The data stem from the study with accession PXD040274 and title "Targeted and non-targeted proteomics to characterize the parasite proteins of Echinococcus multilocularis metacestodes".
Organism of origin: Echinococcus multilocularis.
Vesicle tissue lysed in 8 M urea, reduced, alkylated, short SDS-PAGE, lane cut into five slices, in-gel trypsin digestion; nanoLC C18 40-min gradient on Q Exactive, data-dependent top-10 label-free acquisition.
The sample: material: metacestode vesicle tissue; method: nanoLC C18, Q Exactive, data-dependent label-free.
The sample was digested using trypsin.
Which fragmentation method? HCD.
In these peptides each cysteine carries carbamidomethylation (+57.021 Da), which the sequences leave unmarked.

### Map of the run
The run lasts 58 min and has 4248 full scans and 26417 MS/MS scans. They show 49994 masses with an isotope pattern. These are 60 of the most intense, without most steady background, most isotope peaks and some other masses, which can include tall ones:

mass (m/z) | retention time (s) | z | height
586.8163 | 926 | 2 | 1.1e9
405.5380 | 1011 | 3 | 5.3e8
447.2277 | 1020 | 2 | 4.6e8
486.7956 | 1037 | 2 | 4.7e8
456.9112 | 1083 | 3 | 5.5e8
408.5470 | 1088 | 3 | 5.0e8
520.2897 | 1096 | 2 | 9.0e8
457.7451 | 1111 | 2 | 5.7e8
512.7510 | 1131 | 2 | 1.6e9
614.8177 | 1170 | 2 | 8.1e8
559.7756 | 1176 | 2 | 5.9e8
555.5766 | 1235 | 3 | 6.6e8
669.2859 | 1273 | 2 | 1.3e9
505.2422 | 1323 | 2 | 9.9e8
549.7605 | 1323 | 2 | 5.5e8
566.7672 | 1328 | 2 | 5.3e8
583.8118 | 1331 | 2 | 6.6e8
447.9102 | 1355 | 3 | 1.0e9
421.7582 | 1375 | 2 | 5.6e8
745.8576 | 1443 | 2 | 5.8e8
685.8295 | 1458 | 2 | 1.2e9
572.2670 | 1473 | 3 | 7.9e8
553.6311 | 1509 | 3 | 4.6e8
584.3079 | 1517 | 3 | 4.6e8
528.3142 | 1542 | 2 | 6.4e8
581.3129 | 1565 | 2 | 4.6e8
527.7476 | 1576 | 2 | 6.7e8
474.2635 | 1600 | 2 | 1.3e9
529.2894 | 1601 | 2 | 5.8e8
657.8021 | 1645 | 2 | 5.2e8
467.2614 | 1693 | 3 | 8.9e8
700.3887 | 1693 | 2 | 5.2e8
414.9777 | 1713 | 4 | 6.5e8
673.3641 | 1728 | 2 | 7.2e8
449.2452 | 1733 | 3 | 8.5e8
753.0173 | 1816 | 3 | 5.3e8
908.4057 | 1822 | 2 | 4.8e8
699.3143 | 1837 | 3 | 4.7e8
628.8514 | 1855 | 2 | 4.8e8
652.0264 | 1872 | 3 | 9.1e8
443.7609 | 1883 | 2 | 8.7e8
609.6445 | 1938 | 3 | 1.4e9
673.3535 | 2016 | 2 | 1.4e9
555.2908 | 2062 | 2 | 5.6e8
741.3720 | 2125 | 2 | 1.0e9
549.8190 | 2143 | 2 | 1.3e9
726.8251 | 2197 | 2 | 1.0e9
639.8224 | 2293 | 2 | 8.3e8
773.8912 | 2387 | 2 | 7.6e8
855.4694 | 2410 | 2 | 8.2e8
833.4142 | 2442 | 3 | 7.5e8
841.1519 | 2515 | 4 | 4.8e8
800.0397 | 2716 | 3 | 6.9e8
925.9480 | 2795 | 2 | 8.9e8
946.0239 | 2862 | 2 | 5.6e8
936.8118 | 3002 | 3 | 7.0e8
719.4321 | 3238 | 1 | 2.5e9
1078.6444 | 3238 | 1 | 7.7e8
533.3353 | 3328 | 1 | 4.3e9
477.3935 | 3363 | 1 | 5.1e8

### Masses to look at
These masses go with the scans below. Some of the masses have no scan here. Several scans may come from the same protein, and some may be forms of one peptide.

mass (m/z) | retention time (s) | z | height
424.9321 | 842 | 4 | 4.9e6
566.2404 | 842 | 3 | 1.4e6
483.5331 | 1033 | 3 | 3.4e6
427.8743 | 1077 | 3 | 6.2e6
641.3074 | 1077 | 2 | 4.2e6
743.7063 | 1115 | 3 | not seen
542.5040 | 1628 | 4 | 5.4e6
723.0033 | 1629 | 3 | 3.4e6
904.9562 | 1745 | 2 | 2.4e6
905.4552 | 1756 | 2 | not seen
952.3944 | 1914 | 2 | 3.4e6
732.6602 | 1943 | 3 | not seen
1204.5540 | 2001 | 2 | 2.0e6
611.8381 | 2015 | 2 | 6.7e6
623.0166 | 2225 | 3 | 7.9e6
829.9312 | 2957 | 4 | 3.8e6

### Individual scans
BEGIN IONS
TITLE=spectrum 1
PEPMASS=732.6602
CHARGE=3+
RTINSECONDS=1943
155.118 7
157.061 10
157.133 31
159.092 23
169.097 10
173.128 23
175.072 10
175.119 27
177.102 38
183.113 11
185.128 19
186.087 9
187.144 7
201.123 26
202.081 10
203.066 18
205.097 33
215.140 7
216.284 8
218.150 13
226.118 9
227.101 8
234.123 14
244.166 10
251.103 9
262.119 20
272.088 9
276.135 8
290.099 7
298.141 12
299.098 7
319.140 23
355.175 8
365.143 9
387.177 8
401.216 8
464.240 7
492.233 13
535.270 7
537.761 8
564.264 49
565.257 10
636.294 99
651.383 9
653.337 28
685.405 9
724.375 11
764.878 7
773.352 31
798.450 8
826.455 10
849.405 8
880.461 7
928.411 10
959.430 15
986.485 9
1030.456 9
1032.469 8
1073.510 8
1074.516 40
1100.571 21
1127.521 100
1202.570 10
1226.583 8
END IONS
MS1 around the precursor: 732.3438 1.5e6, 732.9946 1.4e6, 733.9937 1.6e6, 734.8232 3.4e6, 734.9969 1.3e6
Call: LSDSSDNSYVPAWHPGCFR isolated at M+1 (prob. 90%)
Protein: Four and A half lim domains (A0A068Y1Z9)
Fragment ions: 1127.521 (y9), 636.294 (y5), 564.264 (y9++), 773.352 (y6), 175.119 (y1), 201.123 (b2), 173.128 (a2), 159.092 (imm(W)), 203.066 (int SD), 959.430 (y7), 492.233 (int PAWH), 298.141 (b3-H2O), 183.113 (b2-H2O), 169.097 (int PA), 157.061 (int SS-H2O), 202.081 (int NS), 175.072 (int SS), 272.088 (int SDS-H2O), 251.103 (int SY), 365.143 (int NSY), 1226.583 (y10), 355.175 (int PAW), 387.177 (y6++), 290.099 (int SDS)

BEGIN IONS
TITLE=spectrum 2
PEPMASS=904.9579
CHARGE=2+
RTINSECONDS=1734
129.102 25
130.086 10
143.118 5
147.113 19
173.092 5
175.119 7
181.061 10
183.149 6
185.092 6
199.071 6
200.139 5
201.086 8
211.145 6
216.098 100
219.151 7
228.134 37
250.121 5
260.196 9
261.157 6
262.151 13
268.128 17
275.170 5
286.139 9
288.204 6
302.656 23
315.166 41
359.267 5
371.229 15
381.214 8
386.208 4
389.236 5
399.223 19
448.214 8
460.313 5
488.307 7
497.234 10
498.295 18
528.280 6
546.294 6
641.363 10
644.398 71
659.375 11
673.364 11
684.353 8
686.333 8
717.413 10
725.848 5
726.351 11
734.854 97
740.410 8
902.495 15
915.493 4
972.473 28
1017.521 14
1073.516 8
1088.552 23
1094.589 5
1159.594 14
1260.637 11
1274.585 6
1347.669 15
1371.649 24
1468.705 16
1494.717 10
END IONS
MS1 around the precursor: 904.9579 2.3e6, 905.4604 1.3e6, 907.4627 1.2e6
Call: LNLPPSNTPANLEGESR (prob. 99%)
Protein: Four and A half lim domains (A0A068Y1Z9)
Fragment ions: 734.854 (y14++), 228.134 (b2), 972.473 (y9), 1371.649 (y13), 1468.705 (y14), 262.151 (y2), 497.234 (int PPSNT), 1073.516 (y10), 686.333 (y13++), 448.214 (y4), 175.119 (y1), 1274.585 (y12), 200.139 (a2), 725.848 (y14-H2O++)

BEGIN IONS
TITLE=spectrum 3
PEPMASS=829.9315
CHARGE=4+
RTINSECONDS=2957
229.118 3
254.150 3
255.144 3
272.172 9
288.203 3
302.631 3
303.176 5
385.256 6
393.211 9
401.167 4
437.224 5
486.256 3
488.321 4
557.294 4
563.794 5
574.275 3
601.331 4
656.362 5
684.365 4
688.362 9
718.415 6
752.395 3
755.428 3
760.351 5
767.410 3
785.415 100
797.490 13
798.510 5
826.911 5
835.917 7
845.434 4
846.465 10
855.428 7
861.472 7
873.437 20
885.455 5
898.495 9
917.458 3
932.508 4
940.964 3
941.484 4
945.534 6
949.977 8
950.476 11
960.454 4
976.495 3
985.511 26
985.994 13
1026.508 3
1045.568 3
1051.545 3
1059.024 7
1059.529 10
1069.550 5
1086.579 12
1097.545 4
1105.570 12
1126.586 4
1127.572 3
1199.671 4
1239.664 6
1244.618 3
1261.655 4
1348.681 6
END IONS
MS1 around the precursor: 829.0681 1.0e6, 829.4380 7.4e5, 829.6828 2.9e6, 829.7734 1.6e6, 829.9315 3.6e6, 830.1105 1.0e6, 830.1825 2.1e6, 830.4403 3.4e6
Call: EHGLHWLPVGIQSSEVEAFLTSLPSSEIPR isolated at M+1 (prob. 99%)
Protein: Four and A half lim domains (A0A068Y1Z9)
Fragment ions: 785.415 (y7), 873.437 (b7), 1086.579 (y10), 950.476 (b17++ iso1), 1059.529 (b19++ iso1), 898.495 (y8), 272.172 (y2), 393.211 (y7++), 688.362 (y6), 949.977 (b17++), 855.428 (b7-H2O), 835.917 (b15++), 1059.024 (b19++), 385.256 (y3), 1239.664 (b11), 760.351 (b6), 885.455 (b16++), 1069.550 (b9), 437.224 (b7++), 826.911 (b15-H2O++), 563.794 (b10++), 601.331 (y5), 1199.671 (y11), 1126.586 (b10), 684.365 (b12++), 401.167 (int PSSE), 940.964 (b17-H2O++), 255.144 (y2-NH3), 229.118 (int EV), 1051.545 (b9-H2O), 574.275 (b5), 767.410 (y7-H2O), 254.150 (int PVG), 976.495 (b18-H2O++)

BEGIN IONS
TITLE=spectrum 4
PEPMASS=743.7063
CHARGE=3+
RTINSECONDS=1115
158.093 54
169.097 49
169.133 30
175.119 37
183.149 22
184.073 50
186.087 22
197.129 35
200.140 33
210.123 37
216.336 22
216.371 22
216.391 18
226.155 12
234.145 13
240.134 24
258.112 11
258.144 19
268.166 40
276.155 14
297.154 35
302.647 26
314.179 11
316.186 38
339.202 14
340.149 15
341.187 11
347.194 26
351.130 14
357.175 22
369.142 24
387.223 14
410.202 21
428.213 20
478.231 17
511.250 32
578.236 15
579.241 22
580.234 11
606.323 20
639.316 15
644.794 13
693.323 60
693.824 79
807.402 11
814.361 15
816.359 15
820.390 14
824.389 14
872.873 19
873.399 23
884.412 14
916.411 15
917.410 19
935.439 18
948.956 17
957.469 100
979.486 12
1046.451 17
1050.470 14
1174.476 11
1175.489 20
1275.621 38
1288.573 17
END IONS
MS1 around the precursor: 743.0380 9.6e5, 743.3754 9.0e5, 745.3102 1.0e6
Call: no peptide assigned

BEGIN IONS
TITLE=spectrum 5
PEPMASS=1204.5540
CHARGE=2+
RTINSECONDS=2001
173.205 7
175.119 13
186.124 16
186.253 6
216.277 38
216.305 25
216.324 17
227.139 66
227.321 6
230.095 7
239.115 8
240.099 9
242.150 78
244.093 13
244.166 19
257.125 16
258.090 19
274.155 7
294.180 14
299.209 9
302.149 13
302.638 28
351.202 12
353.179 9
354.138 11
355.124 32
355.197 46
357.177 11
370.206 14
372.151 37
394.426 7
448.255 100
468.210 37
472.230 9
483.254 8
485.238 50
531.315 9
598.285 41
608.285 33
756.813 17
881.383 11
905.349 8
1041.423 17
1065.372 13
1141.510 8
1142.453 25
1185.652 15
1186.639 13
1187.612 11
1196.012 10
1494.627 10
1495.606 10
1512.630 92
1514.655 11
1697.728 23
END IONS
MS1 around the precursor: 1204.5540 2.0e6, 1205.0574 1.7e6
Call: (ac)-ALQQDIGKPCLTCGSECPGFK (prob. 99%)
Protein: Four and A half lim domains (A0A068Y1Z9)
Fragment ions: 448.255 (y4), 1512.630 (y13), 242.150 (int LQ), 227.139 (b2), 485.238 (int LQQD), 355.197 (b3), 598.285 (b5), 372.151 (int QQD), 608.285 (y5), 1142.453 (y10), 1697.728 (y15), 258.090 (int PC), 756.813 (y13++), 1041.423 (y9), 257.125 (int QQ), 186.124 (int GK), 370.206 (int LQQ), 294.180 (y2), 302.149 (int PGF), 244.093 (int QD), 351.202 (y3), 881.383 (y8), 357.177 (int QDI), 1494.627 (y13-H2O), 1495.606 (y13-NH3), 299.209 (int IGK), 483.254 (b4), 230.095 (int PC-CO)

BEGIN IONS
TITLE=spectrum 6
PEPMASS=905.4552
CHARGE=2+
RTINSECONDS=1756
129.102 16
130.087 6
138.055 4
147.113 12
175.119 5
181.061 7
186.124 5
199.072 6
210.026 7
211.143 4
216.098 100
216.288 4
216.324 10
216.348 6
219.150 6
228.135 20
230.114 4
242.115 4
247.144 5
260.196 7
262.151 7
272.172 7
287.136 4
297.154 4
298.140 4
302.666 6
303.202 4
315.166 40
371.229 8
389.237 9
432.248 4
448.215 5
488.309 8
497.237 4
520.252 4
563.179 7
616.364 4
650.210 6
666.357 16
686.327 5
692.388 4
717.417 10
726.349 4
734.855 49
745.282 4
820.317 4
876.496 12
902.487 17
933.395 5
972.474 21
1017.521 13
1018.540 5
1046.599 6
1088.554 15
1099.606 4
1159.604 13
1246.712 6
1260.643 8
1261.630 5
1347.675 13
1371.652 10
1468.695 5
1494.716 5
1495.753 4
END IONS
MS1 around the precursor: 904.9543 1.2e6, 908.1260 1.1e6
Call: LNLPPSNTPANLEGESR isolated at M+1 (prob. 60%); else LN(deam)LPPSNTPANLEGESR (prob. 10%)
Protein: Four and A half lim domains (A0A068Y1Z9), if the peptide is right
Fragment ions (best match): 734.855 (y14++), 972.474 (y9), 228.135 (b2), 1371.652 (y13), 262.151 (y2), 1468.695 (y14), 175.119 (y1), 686.327 (y13++), 448.215 (y4), 497.237 (int PPSNT), 726.349 (y14-NH3++)

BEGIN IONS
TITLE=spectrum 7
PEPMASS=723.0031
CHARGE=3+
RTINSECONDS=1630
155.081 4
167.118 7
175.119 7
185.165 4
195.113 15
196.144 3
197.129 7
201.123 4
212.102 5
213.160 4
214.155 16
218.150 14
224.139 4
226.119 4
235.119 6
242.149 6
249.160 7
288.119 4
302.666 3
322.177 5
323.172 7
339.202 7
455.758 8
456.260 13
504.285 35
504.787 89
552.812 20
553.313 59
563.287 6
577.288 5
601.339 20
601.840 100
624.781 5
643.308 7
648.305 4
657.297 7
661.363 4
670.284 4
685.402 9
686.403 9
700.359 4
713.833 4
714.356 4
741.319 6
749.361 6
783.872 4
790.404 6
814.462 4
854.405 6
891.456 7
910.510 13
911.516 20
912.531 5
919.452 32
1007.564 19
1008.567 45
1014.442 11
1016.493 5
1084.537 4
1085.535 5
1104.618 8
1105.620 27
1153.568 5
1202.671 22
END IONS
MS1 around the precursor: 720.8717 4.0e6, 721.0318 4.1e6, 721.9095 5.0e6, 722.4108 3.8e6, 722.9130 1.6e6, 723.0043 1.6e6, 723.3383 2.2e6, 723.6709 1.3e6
Call: YILRDEEPHCLACYEAK (prob. 99%)
Protein: Four and A half lim domains (A0A068Y1Z9)
Fragment ions: 919.452 (b7), 218.150 (y2), 1014.442 (y8), 657.297 (b10++), 249.160 (a2), 891.456 (a7), 749.361 (b12++), 790.404 (b6), 741.319 (y6), 854.405 (y7), 624.781 (y10++), 322.177 (b5-H2O++), 1016.493 (b8), 1153.568 (b9), 577.288 (b9++), 201.123 (y2-NH3), 713.833 (b11++), 670.284 (y5), 661.363 (b5), 648.305 (b10-H2O++)
Probably mixed in: QLPPPPGAPIAATGR (2+, m/z 721.91): 175.119 (y1), 242.149 (b2), 339.202 (b3), 685.402 (y7), 910.510 (y10), 1007.564 (y11), 1104.618 (y12)

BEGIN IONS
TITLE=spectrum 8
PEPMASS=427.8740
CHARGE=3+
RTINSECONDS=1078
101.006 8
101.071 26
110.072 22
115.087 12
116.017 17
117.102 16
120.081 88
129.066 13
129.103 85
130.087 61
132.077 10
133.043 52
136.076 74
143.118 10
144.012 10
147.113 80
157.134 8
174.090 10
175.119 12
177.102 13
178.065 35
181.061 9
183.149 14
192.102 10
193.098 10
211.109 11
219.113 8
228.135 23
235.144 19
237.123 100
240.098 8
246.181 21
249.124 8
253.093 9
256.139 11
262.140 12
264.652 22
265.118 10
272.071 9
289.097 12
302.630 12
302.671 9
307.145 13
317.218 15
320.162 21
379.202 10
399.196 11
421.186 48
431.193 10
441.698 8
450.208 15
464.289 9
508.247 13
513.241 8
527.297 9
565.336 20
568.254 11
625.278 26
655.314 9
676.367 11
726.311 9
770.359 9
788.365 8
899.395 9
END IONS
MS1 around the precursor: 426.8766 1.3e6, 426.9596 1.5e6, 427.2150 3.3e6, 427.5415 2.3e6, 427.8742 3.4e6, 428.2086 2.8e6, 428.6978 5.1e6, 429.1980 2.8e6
Call: CGKPITGFGGCK (prob. 99%)
Protein: Four and A half lim domains (A0A068Y1Z9)
Fragment ions: 120.081 (imm(F)), 129.103 (y1-H2O), 147.113 (y1), 130.087 (y1-NH3), 133.043 (a1), 421.186 (y4), 625.278 (y6), 307.145 (y2), 568.254 (y5)

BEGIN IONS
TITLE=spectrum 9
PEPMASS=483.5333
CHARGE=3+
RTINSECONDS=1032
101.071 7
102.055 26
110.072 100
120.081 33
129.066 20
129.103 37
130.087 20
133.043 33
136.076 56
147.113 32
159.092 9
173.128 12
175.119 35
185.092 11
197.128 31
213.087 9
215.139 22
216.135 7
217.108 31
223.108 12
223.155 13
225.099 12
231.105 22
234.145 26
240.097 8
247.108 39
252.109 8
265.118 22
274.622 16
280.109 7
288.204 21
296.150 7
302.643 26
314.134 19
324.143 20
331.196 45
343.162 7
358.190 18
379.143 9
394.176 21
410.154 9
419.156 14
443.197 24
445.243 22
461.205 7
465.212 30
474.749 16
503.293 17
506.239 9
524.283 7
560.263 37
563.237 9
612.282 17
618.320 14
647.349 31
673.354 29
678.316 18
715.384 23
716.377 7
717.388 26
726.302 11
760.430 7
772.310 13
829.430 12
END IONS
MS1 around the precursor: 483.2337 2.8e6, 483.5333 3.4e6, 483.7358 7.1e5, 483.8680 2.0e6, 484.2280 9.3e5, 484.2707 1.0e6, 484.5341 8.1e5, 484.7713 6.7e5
Call: HWHSECFACSK (prob. 99%)
Protein: Four and A half lim domains (A0A068Y1Z9)
Fragment ions: 110.072 (imm(H)), 129.103 (y1-H2O), 133.043 (imm(C(cam))), 120.081 (imm(F)), 147.113 (y1), 465.212 (y4), 234.145 (y2), 102.055 (imm(E)), 443.197 (b3-H2O), 231.105 (b3++), 394.176 (y3), 324.143 (b2), 130.087 (y1-NH3), 612.282 (y5), 274.622 (b4++), 419.156 (b6++), 772.310 (y6), 410.154 (b6-H2O++), 379.143 (int CFA), 159.092 (imm(W)), 296.150 (a2), 461.205 (b3), 216.135 (y2-H2O)

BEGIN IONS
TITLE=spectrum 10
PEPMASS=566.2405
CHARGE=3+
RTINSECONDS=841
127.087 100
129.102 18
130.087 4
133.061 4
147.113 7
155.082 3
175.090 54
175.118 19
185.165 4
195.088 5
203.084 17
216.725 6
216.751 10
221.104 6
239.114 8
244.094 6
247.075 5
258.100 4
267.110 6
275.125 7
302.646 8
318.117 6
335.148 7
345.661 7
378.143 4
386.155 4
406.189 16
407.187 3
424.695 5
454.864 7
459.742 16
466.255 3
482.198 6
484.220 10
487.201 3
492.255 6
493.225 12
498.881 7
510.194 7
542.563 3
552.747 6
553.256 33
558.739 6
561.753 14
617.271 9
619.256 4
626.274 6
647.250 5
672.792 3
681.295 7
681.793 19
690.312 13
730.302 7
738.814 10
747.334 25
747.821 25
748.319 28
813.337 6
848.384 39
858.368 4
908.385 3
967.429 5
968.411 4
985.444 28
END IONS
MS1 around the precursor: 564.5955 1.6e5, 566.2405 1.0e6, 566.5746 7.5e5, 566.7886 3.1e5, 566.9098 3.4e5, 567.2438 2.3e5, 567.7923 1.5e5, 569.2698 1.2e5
Call: AMDQEHHTGHFACR (prob. 99%)
Protein: Four and A half lim domains (A0A068Y1Z9)
Fragment ions: 175.090 (a2), 848.384 (y7), 553.256 (y4), 985.444 (y8), 748.319 (y12++ iso1), 747.821 (y12++), 747.334 (y6), 175.118 (y1), 681.793 (b12++), 203.084 (b2), 406.189 (y3), 561.753 (y9++), 690.312 (y5), 493.225 (y8++), 738.814 (y12-H2O++), 484.220 (y8-H2O++), 617.271 (y10-H2O++), 239.114 (int HT), 335.148 (y2), 510.194 (int DQEH), 345.661 (y5++), 730.302 (y6-NH3), 498.881 (y12+++), 275.125 (int HH), 681.295 (y11-H2O++), 813.337 (y13++), 626.274 (y10++), 552.747 (y9-H2O++), 267.110 (int EH), 221.104 (int HT-H2O), 244.094 (int DQ), 424.695 (y7++), 247.075 (int MD), 967.429 (y8-H2O), 195.088 (int GH), 968.411 (y8-NH3), 542.563 (y13+++)

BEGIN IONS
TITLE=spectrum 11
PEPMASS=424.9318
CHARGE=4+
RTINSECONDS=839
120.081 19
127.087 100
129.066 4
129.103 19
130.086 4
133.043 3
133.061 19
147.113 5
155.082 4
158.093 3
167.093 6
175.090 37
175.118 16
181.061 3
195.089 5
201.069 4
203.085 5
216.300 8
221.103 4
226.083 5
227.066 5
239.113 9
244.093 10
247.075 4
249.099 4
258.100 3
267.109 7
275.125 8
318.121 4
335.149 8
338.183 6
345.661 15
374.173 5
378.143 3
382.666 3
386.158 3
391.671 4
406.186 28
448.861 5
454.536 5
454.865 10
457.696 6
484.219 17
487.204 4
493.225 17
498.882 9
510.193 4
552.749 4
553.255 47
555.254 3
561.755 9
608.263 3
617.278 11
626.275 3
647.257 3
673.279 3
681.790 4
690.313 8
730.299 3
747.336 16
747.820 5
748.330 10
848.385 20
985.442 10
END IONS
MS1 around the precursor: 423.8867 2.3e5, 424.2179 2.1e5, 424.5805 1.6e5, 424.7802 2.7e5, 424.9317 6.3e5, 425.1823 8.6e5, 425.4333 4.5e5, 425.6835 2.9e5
The same neutral mass as scan 10, in a different charge state and at about the same time. Recurring here: that scan's y6, y7, y8, y8++, y9++, y10++, y12++ and y12+++.
Call: AMDQEHHTGHFACR (prob. 99%)
Protein: Four and A half lim domains (A0A068Y1Z9)
Fragment ions: 553.255 (y4), 175.090 (a2), 406.186 (y3), 848.385 (y7), 120.081 (imm(F)), 493.225 (y8++), 484.219 (y8-H2O++), 175.118 (y1), 747.336 (y6), 345.661 (y5++), 244.093 (int DQ), 454.865 (b12+++), 985.442 (y8), 239.113 (int HT), 561.755 (y9++), 498.882 (y12+++), 335.149 (y2), 275.125 (int HH), 690.313 (y5), 267.109 (int EH), 167.093 (int GH-CO), 203.085 (b2), 195.089 (int GH), 374.173 (y6++), 747.820 (y12++), 221.103 (int HT-H2O), 510.193 (int DQEH), 318.121 (y2-NH3), 552.749 (y9-H2O++), 249.099 (int EH-H2O), 247.075 (int MD), 681.790 (b12++), 158.093 (y1-NH3), 626.275 (y10++), 133.043 (imm(C(cam)))

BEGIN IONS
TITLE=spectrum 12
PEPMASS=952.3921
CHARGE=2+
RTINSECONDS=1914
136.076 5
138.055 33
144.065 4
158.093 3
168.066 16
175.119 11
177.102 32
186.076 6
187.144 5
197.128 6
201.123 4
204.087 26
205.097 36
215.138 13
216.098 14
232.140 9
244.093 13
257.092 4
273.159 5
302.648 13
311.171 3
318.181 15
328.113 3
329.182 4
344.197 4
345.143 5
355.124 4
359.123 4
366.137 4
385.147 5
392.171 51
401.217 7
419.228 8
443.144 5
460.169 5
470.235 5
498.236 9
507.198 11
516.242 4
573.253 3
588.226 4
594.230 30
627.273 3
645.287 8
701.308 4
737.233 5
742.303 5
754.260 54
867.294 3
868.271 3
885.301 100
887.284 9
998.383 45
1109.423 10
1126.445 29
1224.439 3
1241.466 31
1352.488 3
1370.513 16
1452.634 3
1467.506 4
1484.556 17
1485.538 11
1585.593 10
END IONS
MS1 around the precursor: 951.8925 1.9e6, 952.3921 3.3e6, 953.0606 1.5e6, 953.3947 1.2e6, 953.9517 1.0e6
Call: GFLTNEDQIMCSDCGR isolated at M+1 (prob. 99%)
Protein: Four and A half lim domains (A0A068Y1Z9)
Fragment ions: 885.301 (y7), 754.260 (y6), 392.171 (y3), 998.383 (y8), 205.097 (b2), 177.102 (a2), 1241.466 (y10), 594.230 (y5), 1126.445 (y9), 1484.556 (y12), 1370.513 (y11), 318.181 (b3), 216.098 (int TN), 215.138 (int LT), 244.093 (int NE), 175.119 (y1), 507.198 (y4), 1585.593 (y13), 1109.423 (y9-NH3), 232.140 (y2), 419.228 (b4), 645.287 (b6-NH3), 401.217 (b4-H2O), 197.128 (int LT-H2O), 460.169 (int TNED), 345.143 (int TNE), 187.144 (int LT-CO), 737.233 (y6-NH3), 516.242 (b5-NH3), 329.182 (int LTN), 359.123 (int NED), 158.093 (y1-NH3), 1224.439 (y10-NH3), 868.271 (y7-NH3), 867.294 (y7-H2O), 311.171 (int LTN-H2O)

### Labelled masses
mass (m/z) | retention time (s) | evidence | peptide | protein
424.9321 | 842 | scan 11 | AMDQEHHTGHFACR | Four and A half lim domains (A0A068Y1Z9)
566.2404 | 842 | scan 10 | AMDQEHHTGHFACR | Four and A half lim domains (A0A068Y1Z9)
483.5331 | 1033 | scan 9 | HWHSECFACSK | Four and A half lim domains (A0A068Y1Z9)
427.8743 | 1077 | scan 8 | CGKPITGFGGCK | Four and A half lim domains (A0A068Y1Z9)
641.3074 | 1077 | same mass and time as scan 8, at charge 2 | CGKPITGFGGCK | Four and A half lim domains (A0A068Y1Z9)
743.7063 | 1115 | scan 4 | unknown | -
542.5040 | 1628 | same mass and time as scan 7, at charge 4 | YILRDEEPHCLACYEAK | Four and A half lim domains (A0A068Y1Z9)
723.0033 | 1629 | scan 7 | YILRDEEPHCLACYEAK | Four and A half lim domains (A0A068Y1Z9)
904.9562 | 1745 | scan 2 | LNLPPSNTPANLEGESR | Four and A half lim domains (A0A068Y1Z9)
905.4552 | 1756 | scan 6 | LNLPPSNTPANLEGESR isolated at M+1 (uncertain) | Four and A half lim domains (A0A068Y1Z9), if the peptide is right
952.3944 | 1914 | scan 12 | GFLTNEDQIMCSDCGR isolated at M+1 | Four and A half lim domains (A0A068Y1Z9)
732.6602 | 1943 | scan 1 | LSDSSDNSYVPAWHPGCFR isolated at M+1 | Four and A half lim domains (A0A068Y1Z9)
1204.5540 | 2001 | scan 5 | (ac)-ALQQDIGKPCLTCGSECPGFK | Four and A half lim domains (A0A068Y1Z9)
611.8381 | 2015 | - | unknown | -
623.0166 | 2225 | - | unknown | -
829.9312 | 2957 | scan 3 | EHGLHWLPVGIQSSEVEAFLTSLPSSEIPR isolated at M+1 | Four and A half lim domains (A0A068Y1Z9)

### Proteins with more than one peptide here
- Scans 1, 2, 3, 5, 7, 8, 9, 10, 11 and 12: 9 peptides of Four and A half lim domains (A0A068Y1Z9). These scans cover residues 2-22, 74-103, 135-151, 203-221, 270-283, 294-310, 499-510, 518-528 and 537-552 of its 552 residues. Scan 6 may belong here too.